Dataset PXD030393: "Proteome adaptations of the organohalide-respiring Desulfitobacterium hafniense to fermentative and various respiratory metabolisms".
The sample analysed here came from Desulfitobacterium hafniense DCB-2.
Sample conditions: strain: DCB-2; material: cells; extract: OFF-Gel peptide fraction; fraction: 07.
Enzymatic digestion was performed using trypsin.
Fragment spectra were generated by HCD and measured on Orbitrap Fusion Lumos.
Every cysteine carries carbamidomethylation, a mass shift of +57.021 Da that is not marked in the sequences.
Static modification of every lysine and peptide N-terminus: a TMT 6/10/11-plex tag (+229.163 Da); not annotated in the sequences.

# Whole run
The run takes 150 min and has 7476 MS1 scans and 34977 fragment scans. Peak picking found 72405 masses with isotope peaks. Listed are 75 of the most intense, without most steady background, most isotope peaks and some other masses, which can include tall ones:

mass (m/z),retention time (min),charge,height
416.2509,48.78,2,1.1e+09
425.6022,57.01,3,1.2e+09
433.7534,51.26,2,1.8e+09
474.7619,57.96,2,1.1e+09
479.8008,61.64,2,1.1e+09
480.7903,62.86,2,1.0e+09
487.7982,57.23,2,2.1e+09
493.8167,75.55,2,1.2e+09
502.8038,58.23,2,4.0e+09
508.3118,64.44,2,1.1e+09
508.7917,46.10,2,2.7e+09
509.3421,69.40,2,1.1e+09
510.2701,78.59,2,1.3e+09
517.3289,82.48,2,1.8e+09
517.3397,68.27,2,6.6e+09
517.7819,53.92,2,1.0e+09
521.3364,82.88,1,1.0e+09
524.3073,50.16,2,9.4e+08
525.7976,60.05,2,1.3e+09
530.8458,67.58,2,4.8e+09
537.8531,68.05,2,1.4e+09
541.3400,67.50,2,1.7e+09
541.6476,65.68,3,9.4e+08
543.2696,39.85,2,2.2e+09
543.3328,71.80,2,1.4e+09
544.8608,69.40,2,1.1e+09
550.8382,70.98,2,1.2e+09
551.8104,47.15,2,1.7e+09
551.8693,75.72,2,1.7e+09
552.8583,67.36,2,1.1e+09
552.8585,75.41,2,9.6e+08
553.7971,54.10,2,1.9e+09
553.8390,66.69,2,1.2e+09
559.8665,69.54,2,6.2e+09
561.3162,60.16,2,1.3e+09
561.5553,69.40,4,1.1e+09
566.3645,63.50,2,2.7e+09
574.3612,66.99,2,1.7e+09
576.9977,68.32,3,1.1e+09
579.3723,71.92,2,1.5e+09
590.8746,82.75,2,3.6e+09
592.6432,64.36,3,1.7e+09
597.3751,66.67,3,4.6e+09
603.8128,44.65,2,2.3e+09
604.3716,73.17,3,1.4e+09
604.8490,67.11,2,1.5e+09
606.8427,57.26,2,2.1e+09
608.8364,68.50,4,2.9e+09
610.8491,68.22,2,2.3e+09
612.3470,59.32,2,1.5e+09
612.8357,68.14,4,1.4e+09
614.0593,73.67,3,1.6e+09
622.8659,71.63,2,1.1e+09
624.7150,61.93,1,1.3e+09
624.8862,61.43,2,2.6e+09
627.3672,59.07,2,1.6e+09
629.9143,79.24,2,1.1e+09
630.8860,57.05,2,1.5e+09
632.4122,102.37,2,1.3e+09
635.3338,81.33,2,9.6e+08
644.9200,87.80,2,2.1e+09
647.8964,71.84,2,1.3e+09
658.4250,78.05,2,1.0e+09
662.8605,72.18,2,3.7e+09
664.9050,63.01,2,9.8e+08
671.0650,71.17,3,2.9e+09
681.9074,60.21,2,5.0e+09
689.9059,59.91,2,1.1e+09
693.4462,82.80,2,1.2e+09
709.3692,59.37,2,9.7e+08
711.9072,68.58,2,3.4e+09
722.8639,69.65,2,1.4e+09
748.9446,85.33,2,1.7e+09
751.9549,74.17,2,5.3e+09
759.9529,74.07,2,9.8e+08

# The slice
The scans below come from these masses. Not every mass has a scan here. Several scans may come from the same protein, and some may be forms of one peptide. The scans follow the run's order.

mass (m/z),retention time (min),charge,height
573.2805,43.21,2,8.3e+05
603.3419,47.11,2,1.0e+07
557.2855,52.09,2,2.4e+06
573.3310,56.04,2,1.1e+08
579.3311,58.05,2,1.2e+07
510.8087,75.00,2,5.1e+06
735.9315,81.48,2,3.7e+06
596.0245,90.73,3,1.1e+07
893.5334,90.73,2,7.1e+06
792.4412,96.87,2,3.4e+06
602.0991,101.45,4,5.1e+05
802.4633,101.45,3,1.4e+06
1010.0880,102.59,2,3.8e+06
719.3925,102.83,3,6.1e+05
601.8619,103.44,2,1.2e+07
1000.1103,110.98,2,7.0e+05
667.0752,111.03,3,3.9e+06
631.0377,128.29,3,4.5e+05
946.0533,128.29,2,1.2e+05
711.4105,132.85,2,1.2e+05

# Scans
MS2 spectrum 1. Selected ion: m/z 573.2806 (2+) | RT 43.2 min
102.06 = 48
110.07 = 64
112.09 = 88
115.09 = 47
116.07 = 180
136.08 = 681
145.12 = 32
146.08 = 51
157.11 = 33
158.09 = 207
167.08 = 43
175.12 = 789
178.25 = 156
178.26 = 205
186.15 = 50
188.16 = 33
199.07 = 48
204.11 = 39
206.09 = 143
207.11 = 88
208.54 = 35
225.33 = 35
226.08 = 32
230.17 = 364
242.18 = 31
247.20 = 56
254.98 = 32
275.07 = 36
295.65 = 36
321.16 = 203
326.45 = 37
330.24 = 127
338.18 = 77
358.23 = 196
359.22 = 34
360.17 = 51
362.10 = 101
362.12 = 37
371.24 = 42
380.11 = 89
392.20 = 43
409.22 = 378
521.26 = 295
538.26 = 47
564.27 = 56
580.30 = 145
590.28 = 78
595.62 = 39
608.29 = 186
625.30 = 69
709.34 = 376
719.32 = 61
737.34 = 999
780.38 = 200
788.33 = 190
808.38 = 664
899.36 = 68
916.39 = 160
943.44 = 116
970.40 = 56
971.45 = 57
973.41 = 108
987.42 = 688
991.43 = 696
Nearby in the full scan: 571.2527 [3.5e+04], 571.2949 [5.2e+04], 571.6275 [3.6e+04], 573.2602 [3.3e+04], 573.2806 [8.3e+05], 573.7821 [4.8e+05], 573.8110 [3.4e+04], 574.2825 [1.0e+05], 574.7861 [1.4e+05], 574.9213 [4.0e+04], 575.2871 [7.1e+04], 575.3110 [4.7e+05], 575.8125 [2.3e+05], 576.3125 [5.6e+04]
Ions assigned: y1 +R (175.12), y2 +Y (338.18), y3 +A (409.22), y4 +E (538.26), y5 +S (625.30), y6 +M[Dioxidation] (788.33), b1 +Q (358.23), b2 +M[Dioxidation] (521.26), b3 +S (608.29), b4 +E (737.34), b5 +A (808.38), y1-H2O (157.11), y1-NH3 (158.09), y2-NH3 (321.16), y3-NH3 (392.20), b3-H2O (590.28), b4-H2O (719.32), a1 (330.24), a3 (580.30), a4 (709.34), a5 (780.38), p-H2O++ (564.27), internal M[Dioxidation]SE-H2O (362.10), internal M[Dioxidation]SE (380.11), E immonium (102.06), R-NH3 immonium (112.09), Y immonium (136.08), whole tag (230.17)
Top hit: QM[Dioxidation]SEAYR (90%)
From: Isoleucine--tRNA ligase (ileS, B8FT35)

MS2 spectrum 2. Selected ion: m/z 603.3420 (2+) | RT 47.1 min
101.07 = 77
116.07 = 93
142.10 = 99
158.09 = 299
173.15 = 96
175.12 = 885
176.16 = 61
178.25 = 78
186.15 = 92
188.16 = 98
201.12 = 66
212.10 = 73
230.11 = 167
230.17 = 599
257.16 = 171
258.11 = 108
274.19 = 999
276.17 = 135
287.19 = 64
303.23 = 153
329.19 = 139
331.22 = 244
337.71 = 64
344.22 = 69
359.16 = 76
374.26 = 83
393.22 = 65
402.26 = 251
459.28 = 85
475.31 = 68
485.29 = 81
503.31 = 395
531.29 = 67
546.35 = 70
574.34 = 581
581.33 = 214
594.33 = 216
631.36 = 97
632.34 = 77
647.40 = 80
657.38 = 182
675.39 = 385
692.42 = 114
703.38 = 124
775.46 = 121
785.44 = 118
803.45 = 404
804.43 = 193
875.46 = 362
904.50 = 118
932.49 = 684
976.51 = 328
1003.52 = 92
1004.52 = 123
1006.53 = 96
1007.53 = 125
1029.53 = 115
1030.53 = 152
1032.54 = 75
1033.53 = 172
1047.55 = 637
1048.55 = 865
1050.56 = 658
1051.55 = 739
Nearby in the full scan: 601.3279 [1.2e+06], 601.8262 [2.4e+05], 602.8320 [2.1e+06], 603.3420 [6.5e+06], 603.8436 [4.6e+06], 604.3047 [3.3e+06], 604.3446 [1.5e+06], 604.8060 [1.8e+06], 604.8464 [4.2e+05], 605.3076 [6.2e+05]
Ions assigned: y1 +R (175.12), y2 +V (274.19), y4 +QE (531.29), y5 +T (632.34), y6 +A (703.38), y7 +T (804.43), y8 +A (875.46), b1 +T (331.22), b2 +A (402.26), b3 +T (503.31), b4 +A (574.34), b5 +T (675.39), b6 +Q (803.45), b7 +E (932.49), y1-NH3 (158.09), y2-NH3 (257.16), b3-H2O (485.29), b5-H2O (657.38), b6-H2O (785.44), a1 (303.23), a2 (374.26), a3 (475.31), a4 (546.35), a5 (647.40), a6 (775.46), a7 (904.50), p-H2O++ (594.33), internal TQ-H2O (212.10), internal TQ (230.11), internal QE (258.11), internal TQE (359.16), Q immonium (101.07), whole tag (230.17)
Top hit: TATATQEVR (99%)
From: DNA helicase RecQ (Dhaf_2928, B8FYM8)

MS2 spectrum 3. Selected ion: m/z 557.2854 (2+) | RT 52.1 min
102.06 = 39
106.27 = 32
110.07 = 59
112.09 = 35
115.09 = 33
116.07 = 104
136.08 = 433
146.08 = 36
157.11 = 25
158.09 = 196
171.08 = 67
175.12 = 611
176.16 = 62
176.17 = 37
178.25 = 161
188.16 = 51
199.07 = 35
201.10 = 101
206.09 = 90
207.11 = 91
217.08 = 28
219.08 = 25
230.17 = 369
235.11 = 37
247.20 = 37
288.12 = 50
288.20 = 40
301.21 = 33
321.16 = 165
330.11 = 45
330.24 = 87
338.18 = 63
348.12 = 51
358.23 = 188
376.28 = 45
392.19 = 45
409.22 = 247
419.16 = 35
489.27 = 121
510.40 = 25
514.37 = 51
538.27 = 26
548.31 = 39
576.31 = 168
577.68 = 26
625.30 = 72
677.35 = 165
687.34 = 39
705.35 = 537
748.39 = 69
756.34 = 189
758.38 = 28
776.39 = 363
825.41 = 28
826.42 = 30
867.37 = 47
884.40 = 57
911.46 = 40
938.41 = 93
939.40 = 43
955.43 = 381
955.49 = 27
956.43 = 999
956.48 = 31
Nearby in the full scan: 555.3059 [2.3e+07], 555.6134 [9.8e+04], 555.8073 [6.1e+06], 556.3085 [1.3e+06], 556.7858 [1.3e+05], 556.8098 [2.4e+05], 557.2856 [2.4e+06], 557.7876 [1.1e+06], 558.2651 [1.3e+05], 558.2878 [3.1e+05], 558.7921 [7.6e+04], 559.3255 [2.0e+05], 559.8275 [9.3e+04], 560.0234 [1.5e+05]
Compared with scan 1, this peptide measures about 31.99 Da lighter. Recurring here: scan 1's b1, y1, y2, y3, y4 and y5. Shifted by that mass: that scan's b2 to 489.27, b3 to 576.31, b4 to 705.35, b5 to 776.39, y6 to 756.34.
Ions assigned: y1 +R (175.12), y2 +Y (338.18), y3 +A (409.22), y4 +E (538.27), y5 +S (625.30), y6 +M (756.34), b1 +Q (358.23), b2 +M (489.27), b3 +S (576.31), b4 +E (705.35), b5 +A (776.39), y1-H2O (157.11), y1-NH3 (158.09), y2-NH3 (321.16), y3-NH3 (392.19), b4-H2O (687.34), b5-H2O (758.38), a1 (330.24), a3 (548.31), a4 (677.35), a5 (748.39), internal SE-H2O (199.07), internal AY-CO (207.11), internal SE (217.08), internal MS (219.08), internal AY (235.11), internal SEA (288.12), internal MSE-H2O (330.11), internal MSE (348.12), internal MSEA (419.16), E immonium (102.06), R-NH3 immonium (112.09), Y immonium (136.08), whole tag (230.17)
Top hit: QMSEAYR (99%)
From: Isoleucine--tRNA ligase (ileS, B8FT35)

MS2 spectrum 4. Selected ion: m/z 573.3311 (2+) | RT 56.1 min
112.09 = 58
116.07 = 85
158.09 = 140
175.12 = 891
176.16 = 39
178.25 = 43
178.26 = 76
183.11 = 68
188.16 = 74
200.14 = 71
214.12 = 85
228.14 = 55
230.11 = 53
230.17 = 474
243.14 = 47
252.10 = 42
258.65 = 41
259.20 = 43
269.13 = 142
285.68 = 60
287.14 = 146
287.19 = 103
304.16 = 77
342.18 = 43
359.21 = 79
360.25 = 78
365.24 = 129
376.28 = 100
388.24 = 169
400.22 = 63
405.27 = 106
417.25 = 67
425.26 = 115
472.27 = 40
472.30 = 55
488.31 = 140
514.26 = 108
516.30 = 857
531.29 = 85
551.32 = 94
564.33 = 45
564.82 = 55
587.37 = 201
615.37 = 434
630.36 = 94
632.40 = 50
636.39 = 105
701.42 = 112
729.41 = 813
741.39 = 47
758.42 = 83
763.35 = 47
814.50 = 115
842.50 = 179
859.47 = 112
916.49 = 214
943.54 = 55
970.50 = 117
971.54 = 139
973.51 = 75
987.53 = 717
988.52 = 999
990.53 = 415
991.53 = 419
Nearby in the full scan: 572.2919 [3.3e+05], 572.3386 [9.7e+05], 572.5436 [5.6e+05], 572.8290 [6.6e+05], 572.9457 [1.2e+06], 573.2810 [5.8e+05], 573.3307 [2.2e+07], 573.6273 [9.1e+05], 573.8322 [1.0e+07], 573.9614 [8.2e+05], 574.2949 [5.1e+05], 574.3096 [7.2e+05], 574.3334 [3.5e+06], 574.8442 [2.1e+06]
Ions assigned: y1 +R (175.12), y2 +E (304.16), y3 +L (417.25), y4 +N (531.29), y5 +V (630.36), y6 +Q (758.42), y7 +T (859.47), b1 +G (287.19), b2 +T (388.24), b3 +Q (516.30), b4 +V (615.37), b5 +N (729.41), b6 +L (842.50), b7 +E (971.54), y1-NH3 (158.09), y2-NH3 (287.14), y3-NH3 (400.22), y4-NH3 (514.26), y6-NH3 (741.39), a1 (259.20), a2 (360.25), a3 (488.31), a4 (587.37), a5 (701.42), a6 (814.50), a7 (943.54), p-H2O++ (564.33), p-NH3++ (564.82), internal QV-CO (200.14), internal VN (214.12), internal QV (228.14), internal TQ (230.11), internal LE (243.14), internal QVN (342.18), R-NH3 immonium (112.09), whole tag (230.17)
Top hit: GTQVNLER (99%)
From: Riboflavin synthase (Dhaf_2809, B8FXB4)

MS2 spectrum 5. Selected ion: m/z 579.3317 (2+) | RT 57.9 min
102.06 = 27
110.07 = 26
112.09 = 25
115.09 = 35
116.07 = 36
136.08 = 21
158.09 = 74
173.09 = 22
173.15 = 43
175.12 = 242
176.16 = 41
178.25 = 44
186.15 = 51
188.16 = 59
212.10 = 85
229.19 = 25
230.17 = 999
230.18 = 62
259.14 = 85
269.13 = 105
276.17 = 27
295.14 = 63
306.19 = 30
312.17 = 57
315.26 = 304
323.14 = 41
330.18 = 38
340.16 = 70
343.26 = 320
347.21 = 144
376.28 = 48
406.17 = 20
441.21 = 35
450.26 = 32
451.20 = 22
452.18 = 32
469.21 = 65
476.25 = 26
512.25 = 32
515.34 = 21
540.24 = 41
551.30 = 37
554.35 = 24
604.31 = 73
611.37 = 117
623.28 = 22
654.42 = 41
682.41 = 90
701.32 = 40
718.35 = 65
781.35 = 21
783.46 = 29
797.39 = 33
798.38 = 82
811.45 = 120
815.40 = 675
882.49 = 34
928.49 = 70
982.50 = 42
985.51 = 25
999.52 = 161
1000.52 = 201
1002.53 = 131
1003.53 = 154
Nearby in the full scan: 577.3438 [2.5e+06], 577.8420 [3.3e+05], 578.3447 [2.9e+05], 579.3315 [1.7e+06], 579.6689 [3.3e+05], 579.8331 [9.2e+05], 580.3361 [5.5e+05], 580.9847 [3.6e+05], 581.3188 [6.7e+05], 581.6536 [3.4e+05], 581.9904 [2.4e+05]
Ions assigned: y1 +R (175.12), y2 +T (276.17), y3 +A (347.21), y4 +E (476.25), y6 +GA (604.31), y7 +N (718.35), y8 +P (815.40), b1 +L (343.26), b3 +PN (554.35), b4 +G (611.37), b5 +A (682.41), b6 +E (811.45), b7 +A (882.49), y1-NH3 (158.09), y2-NH3 (259.14), y3-NH3 (330.18), y7-NH3 (701.32), y8-H2O (797.39), y8-NH3 (798.38), a1 (315.26), a5 (654.42), a6 (783.46), internal AT (173.09), internal PN (212.10), internal PNG (269.13), internal PNGA (340.16), internal PNGAE (469.21), internal PNGAEA (540.24), E immonium (102.06), R-NH3 immonium (112.09), whole tag (230.17)
Top hit: LPNGAEATR (99%)
From: NUDIX hydrolase (Dhaf_3464, B8FQ21)

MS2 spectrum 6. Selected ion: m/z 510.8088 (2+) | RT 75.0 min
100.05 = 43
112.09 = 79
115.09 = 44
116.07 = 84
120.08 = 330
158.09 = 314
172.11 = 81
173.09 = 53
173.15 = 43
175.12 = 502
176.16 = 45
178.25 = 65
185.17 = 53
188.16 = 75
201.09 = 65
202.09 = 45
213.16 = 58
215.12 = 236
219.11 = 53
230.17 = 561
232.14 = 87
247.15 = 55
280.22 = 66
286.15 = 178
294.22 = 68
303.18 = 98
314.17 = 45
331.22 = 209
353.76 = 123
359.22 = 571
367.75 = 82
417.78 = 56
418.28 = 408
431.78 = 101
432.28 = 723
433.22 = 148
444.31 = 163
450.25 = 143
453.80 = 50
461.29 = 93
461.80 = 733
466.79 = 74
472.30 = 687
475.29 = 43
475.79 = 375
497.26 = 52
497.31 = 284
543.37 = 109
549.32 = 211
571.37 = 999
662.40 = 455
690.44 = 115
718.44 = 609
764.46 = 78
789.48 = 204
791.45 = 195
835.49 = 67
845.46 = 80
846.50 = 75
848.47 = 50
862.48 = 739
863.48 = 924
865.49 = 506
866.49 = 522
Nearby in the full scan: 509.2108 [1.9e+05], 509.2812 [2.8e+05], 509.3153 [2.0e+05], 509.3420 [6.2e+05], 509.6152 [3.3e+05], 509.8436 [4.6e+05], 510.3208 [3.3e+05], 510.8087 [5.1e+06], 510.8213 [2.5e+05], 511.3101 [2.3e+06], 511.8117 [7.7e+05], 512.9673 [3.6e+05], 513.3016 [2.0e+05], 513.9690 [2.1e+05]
Ions assigned: y1 +R (175.12), y2 +G (232.14), y3 +A (303.18), y4 +F (450.25), y5 +V (549.32), y6 +I (662.40), b1 +E (359.22), b2 +I (472.30), b3 +V (571.37), b4 +F (718.44), b5 +A (789.48), b6 +G (846.50), y1-NH3 (158.09), y2-NH3 (215.12), y3-NH3 (286.15), y4-NH3 (433.22), a1 (331.22), a2 (444.31), a3 (543.37), a4 (690.44), internal IV-CO (185.17), internal IV (213.16), internal FA (219.11), internal VF (247.15), R-NH3 immonium (112.09), F immonium (120.08), whole tag (230.17)
Top hit: EIVFAGR (99%)
From: NUDIX hydrolase (Dhaf_3464, B8FQ21)

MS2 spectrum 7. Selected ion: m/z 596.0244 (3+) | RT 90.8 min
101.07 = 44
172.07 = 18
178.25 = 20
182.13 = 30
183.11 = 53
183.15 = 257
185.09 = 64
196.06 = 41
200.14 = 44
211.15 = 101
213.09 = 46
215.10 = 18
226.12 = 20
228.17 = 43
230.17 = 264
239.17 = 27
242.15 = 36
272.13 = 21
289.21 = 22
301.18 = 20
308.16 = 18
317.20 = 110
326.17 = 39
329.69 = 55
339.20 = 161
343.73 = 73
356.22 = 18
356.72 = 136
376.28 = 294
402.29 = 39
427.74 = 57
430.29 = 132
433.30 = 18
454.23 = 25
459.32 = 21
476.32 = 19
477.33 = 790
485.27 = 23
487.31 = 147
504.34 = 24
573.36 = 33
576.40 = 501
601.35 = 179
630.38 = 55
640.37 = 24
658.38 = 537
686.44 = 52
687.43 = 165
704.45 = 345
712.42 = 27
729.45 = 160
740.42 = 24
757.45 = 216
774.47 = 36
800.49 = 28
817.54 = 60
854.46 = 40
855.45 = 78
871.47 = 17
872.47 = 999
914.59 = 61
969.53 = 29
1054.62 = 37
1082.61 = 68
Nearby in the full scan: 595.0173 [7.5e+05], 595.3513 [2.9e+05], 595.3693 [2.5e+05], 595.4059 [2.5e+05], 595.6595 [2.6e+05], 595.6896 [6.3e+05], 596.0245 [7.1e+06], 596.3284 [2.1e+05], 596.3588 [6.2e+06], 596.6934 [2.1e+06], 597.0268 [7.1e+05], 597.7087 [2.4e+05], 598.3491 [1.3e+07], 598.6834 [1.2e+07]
Ions assigned: y1 +K (376.28), y2 +T (477.33), y2++ (239.17), y3 +V (576.40), y4 +Q (704.45), y5 +L (817.54), y6 +P (914.59), b1 +S (317.20), b2 +L (430.29), b3 +G (487.31), b4 +N (601.35), b5 +G (658.38), b6 +V (757.45), b7 +D (872.47), b8 +P (969.53), b9 +L (1082.61), y4-H2O (686.44), y4-NH3 (687.43), y4-H2O++ (343.73), b5-H2O (640.37), b6-NH3 (740.42), b7-H2O (854.46), b7-NH3 (855.45), a1 (289.21), a2 (402.29), a3 (459.32), a4 (573.36), a5 (630.38), a6 (729.45), a9 (1054.62), internal GN (172.07), internal PL-CO (183.15), internal DP-CO (185.09), internal PL (211.15), internal DP (213.09), internal VD (215.10), internal LQ (242.15), internal GVD (272.13), internal DPL (326.17), internal PLQ (339.20), internal DPLQ (454.23), Q immonium (101.07), whole tag (230.17)
Top hit: SLGNGVDPLQVTK (99%)
From: Isoleucine--tRNA ligase (ileS, B8FT35)

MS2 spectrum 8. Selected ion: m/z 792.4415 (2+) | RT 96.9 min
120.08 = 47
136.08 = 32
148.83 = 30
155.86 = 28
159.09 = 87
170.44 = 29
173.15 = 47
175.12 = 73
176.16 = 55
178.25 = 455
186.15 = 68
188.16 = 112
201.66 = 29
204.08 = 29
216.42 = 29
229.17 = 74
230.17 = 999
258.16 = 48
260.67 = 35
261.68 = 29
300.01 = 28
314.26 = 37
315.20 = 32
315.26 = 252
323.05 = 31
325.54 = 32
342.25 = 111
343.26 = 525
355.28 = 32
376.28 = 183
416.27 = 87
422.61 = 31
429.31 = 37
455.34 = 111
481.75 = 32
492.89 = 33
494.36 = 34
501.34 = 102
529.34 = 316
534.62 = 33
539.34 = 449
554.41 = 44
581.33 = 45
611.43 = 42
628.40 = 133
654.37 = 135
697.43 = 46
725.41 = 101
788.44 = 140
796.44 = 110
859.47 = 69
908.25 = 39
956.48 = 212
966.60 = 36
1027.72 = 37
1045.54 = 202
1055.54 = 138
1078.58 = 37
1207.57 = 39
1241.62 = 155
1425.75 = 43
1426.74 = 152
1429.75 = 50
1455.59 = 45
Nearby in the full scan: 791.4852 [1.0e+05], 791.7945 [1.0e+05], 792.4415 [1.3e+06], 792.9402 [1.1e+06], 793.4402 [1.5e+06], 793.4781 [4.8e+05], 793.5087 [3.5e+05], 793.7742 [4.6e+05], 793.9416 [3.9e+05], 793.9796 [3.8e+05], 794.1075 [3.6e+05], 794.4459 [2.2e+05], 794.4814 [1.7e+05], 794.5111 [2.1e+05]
Ions assigned: y1 +K (376.28), y2 +Y (539.34), y3 +D (654.37), y4 +A (725.41), y5 +A (796.44), y6 +C (956.48), y7 +V (1055.54), y8 +W (1241.62), b1 +L (343.26), b2 +W (529.34), b3 +V (628.40), b4 +C (788.44), b5 +A (859.47), b7 +AD (1045.54), a1 (315.26), a2 (501.34), Y immonium (136.08), W immonium (159.09), whole tag (230.17)
Top hit: LWVCAADYK (99%)
From: Isoleucine--tRNA ligase (ileS, B8FT35)

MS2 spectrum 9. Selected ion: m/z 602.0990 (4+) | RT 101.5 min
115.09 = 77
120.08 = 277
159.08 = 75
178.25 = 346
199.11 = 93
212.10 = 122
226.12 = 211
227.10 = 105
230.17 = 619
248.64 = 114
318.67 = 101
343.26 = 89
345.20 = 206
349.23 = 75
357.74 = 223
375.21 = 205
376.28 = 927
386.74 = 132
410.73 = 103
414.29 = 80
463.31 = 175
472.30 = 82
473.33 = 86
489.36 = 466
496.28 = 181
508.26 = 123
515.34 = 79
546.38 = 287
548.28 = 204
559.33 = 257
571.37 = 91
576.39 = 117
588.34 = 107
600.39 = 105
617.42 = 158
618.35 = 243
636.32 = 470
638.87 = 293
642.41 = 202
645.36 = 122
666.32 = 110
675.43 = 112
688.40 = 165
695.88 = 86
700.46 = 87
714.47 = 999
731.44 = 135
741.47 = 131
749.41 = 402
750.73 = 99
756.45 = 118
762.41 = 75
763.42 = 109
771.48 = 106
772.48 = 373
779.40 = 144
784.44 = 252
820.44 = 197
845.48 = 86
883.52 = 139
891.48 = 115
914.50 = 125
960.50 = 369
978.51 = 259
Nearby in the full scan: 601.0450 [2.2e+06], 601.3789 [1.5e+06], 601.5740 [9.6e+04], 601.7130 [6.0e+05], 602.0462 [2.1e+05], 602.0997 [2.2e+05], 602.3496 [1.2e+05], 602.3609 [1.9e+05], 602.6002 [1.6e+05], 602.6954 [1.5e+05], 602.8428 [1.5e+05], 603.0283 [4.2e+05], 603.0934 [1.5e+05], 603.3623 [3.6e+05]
Ions assigned: y1 +K (376.28), y2 +L (489.36), y4 +PN (700.46), y8++ (588.34), y9++ +T (638.87), y10++ +V (688.40), b1 +L (343.26), b2 +E (472.30), b3 +S (559.33), b5 +PQ (784.44), b6 +V (883.52), a5 (756.45), internal QVF (375.21), F immonium (120.08), whole tag (230.17)
Top hit: LESPQVFVTGFDRPNLK (99%)
From: DNA helicase RecQ (Dhaf_2928, B8FYM8)

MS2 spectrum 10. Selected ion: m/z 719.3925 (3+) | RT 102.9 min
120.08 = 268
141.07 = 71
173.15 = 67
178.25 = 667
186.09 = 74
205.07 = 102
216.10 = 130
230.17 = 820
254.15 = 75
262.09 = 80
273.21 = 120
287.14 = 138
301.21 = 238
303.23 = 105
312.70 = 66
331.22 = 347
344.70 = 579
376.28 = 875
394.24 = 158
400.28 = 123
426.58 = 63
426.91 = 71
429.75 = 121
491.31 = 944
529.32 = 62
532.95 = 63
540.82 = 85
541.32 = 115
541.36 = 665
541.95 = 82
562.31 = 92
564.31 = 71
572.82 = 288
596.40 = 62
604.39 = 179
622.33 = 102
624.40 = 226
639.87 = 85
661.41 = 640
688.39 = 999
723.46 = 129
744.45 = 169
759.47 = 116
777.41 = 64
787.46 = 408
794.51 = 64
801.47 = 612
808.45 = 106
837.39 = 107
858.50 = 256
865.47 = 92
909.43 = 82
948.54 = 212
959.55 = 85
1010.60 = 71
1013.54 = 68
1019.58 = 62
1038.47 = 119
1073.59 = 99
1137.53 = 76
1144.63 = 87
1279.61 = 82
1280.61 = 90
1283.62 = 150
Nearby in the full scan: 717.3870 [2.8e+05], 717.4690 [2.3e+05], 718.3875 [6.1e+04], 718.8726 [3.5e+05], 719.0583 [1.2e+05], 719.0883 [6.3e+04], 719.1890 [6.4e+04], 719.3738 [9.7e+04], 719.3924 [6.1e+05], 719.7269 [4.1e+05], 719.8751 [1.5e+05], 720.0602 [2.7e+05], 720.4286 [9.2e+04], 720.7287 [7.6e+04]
Ions assigned: y1 +K (376.28), y2 +D (491.31), y3 +I (604.39), y4 +G (661.41), y5 +M[Oxidation] (808.45), y6 +G (865.47), b1 +T (331.22), b3 +PL (541.36), b4 +M[Oxidation] (688.39), b5 +V (787.46), b6 +A (858.50), b7 +T (959.55), b8 +N (1073.59), b9 +A (1144.63), y5-CH4SO (744.45), y6-CH4SO (801.47), y7-CH4SO (948.54), y8-CH4SO (1019.58), b4-CH4SO (624.40), b5-CH4SO (723.46), b6-CH4SO (794.51), a1 (303.23), a2 (400.28), a5 (759.47), internal NA (186.09), internal GM[Oxidation] (205.07), internal TN (216.10), internal GM[Oxidation]G (262.09), internal ATN (287.14), F immonium (120.08), whole tag (230.17)
Top hit: TPLM[Oxidation]VATNAFGM[Oxidation]GIDK (99%)
From: DNA helicase RecQ (Dhaf_2928, B8FYM8)

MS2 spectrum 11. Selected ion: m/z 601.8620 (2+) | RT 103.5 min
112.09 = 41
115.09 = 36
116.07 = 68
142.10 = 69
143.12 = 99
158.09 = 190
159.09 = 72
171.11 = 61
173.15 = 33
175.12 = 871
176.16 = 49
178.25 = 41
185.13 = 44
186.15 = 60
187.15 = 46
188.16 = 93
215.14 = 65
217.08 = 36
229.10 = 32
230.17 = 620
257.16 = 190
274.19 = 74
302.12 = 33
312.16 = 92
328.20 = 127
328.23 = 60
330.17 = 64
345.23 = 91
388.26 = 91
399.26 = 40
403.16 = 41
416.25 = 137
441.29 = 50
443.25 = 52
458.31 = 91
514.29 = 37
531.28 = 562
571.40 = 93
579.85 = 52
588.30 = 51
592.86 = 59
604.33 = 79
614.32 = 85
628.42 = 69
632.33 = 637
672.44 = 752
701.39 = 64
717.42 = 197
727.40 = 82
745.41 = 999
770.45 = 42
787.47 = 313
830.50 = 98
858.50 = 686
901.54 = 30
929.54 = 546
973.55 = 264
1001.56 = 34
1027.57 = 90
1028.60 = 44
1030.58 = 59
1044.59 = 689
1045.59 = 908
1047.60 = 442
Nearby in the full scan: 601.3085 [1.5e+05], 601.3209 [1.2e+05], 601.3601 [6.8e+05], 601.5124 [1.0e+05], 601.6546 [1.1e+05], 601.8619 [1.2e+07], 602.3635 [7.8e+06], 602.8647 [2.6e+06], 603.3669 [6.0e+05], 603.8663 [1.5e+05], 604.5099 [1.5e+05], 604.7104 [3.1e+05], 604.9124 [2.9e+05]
Ions assigned: y1 +R (175.12), y2 +V (274.19), y3 +A (345.23), y4 +L (458.31), y5 +L (571.40), y6 +T (672.44), y7 +D (787.47), b1 +W (416.25), b2 +D (531.28), b3 +T (632.33), b4 +L (745.41), b5 +L (858.50), b6 +A (929.54), b7 +V (1028.60), y1-NH3 (158.09), y2-NH3 (257.16), y3-NH3 (328.20), y4-NH3 (441.29), y7-NH3 (770.45), b3-H2O (614.32), b4-H2O (727.40), a1 (388.26), a3 (604.33), a4 (717.42), a5 (830.50), a6 (901.54), p-H2O++ (592.86), internal AV-CO (143.12), internal AV (171.11), internal LA (185.13), internal TL-CO (187.15), internal TL (215.14), internal DT (217.08), internal DTL-H2O (312.16), internal TLL (328.23), internal DTL (330.17), internal TLLA (399.26), internal DTLL (443.25), R-NH3 immonium (112.09), W immonium (159.09), whole tag (230.17)
Top hit: WDTLLAVR (99%)
From: Isoleucine--tRNA ligase (ileS, B8FT35)

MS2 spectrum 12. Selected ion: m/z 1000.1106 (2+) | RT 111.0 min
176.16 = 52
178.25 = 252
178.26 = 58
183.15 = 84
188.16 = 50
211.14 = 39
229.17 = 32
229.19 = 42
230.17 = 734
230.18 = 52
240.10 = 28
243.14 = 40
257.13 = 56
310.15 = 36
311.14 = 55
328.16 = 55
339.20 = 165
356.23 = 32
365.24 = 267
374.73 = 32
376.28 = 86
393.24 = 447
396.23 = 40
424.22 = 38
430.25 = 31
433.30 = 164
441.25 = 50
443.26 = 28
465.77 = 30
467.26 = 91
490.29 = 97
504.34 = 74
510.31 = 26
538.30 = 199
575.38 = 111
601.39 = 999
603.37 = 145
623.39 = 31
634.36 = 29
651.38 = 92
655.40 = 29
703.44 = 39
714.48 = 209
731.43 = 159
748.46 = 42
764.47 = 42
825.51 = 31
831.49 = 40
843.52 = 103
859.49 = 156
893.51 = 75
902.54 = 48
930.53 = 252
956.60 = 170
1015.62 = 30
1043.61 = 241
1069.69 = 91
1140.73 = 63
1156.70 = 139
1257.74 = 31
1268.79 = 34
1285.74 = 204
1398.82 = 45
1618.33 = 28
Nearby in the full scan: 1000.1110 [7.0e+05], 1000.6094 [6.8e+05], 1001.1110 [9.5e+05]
Ions assigned: y1 +K (376.28), y2 +G (433.30), y3 +A (504.34), y4 +P (601.39), y5 +I (714.48), y6 +E (843.52), y7 +L (956.60), y8 +I (1069.69), y9 +A (1140.73), y10 +Q (1268.79), b1 +Y (393.24), b2 +P (490.29), b3 +I (603.37), b4 +Q (731.43), b5 +Q (859.49), b6 +A (930.53), b7 +I (1043.61), b8 +L (1156.70), b9 +E (1285.74), b10 +I (1398.82), y6-H2O (825.51), a1 (365.24), a3 (575.38), a4 (703.44), a5 (831.49), a6 (902.54), a7 (1015.62), internal PI-CO (183.15), internal PI (211.14), internal LE (243.14), internal QQ (257.13), internal QQA (328.16), internal PIQ (339.20), internal IQQA (441.25), internal PIQQ (467.26), internal PIQQA (538.30), internal PIQQAI (651.38), whole tag (230.17)
Top hit: YPIQQAILEIPAGK (99%)
From: NUDIX hydrolase (Dhaf_3464, B8FQ21)

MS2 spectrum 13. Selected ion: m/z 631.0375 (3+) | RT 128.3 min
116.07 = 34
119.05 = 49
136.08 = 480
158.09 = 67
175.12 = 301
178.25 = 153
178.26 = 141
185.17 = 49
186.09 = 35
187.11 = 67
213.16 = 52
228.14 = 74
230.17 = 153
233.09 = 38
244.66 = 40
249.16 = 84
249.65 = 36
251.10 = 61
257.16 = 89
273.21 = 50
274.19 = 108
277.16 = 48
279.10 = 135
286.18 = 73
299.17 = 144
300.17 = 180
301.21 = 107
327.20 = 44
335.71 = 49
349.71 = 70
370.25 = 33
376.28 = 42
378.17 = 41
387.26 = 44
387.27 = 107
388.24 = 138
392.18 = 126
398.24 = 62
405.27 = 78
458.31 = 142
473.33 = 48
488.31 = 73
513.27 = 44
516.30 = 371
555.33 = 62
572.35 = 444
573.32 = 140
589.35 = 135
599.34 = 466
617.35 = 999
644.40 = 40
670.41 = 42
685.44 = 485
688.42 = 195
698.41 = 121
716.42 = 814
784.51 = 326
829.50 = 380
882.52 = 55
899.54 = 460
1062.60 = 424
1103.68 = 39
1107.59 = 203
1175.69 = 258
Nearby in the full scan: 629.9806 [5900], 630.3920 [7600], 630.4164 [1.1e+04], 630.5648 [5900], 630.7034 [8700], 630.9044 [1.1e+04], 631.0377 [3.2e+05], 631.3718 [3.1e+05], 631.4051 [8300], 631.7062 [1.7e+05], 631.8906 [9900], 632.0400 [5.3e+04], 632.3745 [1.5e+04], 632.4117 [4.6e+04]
Ions assigned: y1 +R (175.12), y2 +V (274.19), y3 +L (387.27), y4 +A (458.31), y5 +N (572.35), y6 +L (685.44), y7 +V (784.51), y8 +D (899.54), y9 +Y (1062.60), y10 +L (1175.69), b1 +A (301.21), b2 +S (388.24), b3 +Q (516.30), b4 +T (617.35), b5 +V (716.42), b6 +L (829.50), b8 +YD (1107.59), y1-NH3 (158.09), y2-NH3 (257.16), y3-NH3 (370.25), y5-NH3 (555.33), y8-NH3 (882.52), b4-H2O (599.34), b5-H2O (698.41), a1 (273.21), a3 (488.31), a4 (589.35), a5 (688.42), internal VL-CO (185.17), internal NA (186.09), internal VL (213.16), internal LN (228.14), internal LY-CO (249.16), internal YD-CO (251.10), internal LY (277.16), internal YD (279.10), internal LNA (299.17), internal VLN (327.20), internal YDV (378.17), internal LYD (392.18), internal VLNA (398.24), Y immonium (136.08), whole tag (230.17)
Top hit: ASQTVLYDVLNALVR (99%)
From: Isoleucine--tRNA ligase (ileS, B8FT35)

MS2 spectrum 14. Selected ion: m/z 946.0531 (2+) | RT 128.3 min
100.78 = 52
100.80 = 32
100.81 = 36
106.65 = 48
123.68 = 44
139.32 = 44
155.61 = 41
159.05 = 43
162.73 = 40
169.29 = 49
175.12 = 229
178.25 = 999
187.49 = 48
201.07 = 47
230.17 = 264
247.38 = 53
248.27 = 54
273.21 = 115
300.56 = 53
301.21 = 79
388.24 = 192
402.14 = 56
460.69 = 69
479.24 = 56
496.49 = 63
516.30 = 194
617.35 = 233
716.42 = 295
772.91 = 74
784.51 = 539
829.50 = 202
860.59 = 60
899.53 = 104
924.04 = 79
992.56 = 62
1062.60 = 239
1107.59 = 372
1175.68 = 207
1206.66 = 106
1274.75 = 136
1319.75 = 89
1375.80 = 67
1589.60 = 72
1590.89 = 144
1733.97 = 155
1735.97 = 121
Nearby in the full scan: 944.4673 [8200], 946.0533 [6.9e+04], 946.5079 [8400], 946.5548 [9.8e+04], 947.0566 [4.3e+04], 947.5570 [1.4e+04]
Same neutral mass as scan 13, at another charge and at about the same time. Recurring here: scan 13's b5, b6, b8, y1, y7, y8, y9 and y10.
Ions assigned: y1 +R (175.12), y7 (784.51), y8 +D (899.53), y9 +Y (1062.60), y10 +L (1175.68), y11 +V (1274.75), y12 +T (1375.80), y14 +SQ (1590.89), b1 +A (301.21), b2 +S (388.24), b3 +Q (516.30), b4 +T (617.35), b5 +V (716.42), b6 +L (829.50), b7 +Y (992.56), b8 +D (1107.59), b9 +V (1206.66), b10 +L (1319.75), a1 (273.21), whole tag (230.17)
Top hit: ASQTVLYDVLNALVR (99%)
From: Isoleucine--tRNA ligase (ileS, B8FT35)

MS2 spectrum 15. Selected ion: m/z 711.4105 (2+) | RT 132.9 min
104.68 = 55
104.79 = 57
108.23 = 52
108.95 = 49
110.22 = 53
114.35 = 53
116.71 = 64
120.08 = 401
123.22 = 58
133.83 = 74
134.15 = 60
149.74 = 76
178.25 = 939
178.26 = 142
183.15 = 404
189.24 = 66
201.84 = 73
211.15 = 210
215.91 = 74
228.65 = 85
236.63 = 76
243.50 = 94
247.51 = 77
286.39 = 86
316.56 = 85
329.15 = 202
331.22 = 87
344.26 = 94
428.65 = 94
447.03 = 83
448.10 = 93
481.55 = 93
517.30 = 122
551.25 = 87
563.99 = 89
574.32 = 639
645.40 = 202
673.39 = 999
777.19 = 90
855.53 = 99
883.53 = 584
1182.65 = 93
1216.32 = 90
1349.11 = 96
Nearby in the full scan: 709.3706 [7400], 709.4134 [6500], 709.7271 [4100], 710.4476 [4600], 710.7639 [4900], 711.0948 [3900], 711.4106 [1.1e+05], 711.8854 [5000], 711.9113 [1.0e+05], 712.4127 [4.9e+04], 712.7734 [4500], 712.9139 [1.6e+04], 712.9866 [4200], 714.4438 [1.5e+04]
Ions assigned: y2 +FY (329.15), b1 +T (331.22), b2 +W (517.30), b3 +G (574.32), b4 +V (673.39), b6 +PI (883.53), a4 (645.40), a6 (855.53), internal PI-CO (183.15), internal PI (211.15), F immonium (120.08)
Top hit: TWGVPIPIFY (99%)
From: Isoleucine--tRNA ligase (ileS, B8FT35)

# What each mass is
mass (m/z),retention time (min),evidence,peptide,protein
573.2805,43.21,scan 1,QM[Dioxidation]SEAYR,ileS
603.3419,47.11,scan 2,TATATQEVR,DNA helicase RecQ (B8FYM8)
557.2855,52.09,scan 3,QMSEAYR,ileS
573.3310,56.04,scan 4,GTQVNLER,Riboflavin synthase (B8FXB4)
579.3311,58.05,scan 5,LPNGAEATR,NUDIX hydrolase (B8FQ21)
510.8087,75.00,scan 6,EIVFAGR,NUDIX hydrolase (B8FQ21)
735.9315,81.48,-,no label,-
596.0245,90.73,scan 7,SLGNGVDPLQVTK,ileS
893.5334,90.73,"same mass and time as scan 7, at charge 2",SLGNGVDPLQVTK,ileS
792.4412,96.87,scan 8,LWVCAADYK,ileS
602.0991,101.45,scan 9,LESPQVFVTGFDRPNLK,DNA helicase RecQ (B8FYM8)
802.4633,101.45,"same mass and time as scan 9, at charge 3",LESPQVFVTGFDRPNLK,DNA helicase RecQ (B8FYM8)
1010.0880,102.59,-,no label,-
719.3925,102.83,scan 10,TPLM[Oxidation]VATNAFGM[Oxidation]GIDK,DNA helicase RecQ (B8FYM8)
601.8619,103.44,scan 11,WDTLLAVR,ileS
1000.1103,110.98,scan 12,YPIQQAILEIPAGK,NUDIX hydrolase (B8FQ21)
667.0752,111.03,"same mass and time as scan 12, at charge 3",YPIQQAILEIPAGK,NUDIX hydrolase (B8FQ21)
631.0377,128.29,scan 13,ASQTVLYDVLNALVR,ileS
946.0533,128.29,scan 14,ASQTVLYDVLNALVR,ileS
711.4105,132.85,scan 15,TWGVPIPIFY,ileS

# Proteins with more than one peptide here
- Scans 1, 3, 7, 8, 11, 13, 14 and 15: 6 peptides of Isoleucine--tRNA ligase (ileS, B8FT35). These scans cover residues 457-466, 598-610, 619-627, 639-645, 739-753 and 800-807 of its 922 residues.
- Scans 2, 9 and 10: 3 peptides of DNA helicase RecQ (Dhaf_2928, B8FYM8). These scans cover residues 174-182, 191-207 and 280-295 of its 728 residues.
- Scans 5, 6 and 12: 3 peptides of NUDIX hydrolase (Dhaf_3464, B8FQ21). These scans cover residues 26-32, 43-51 and 78-91 of its 190 residues.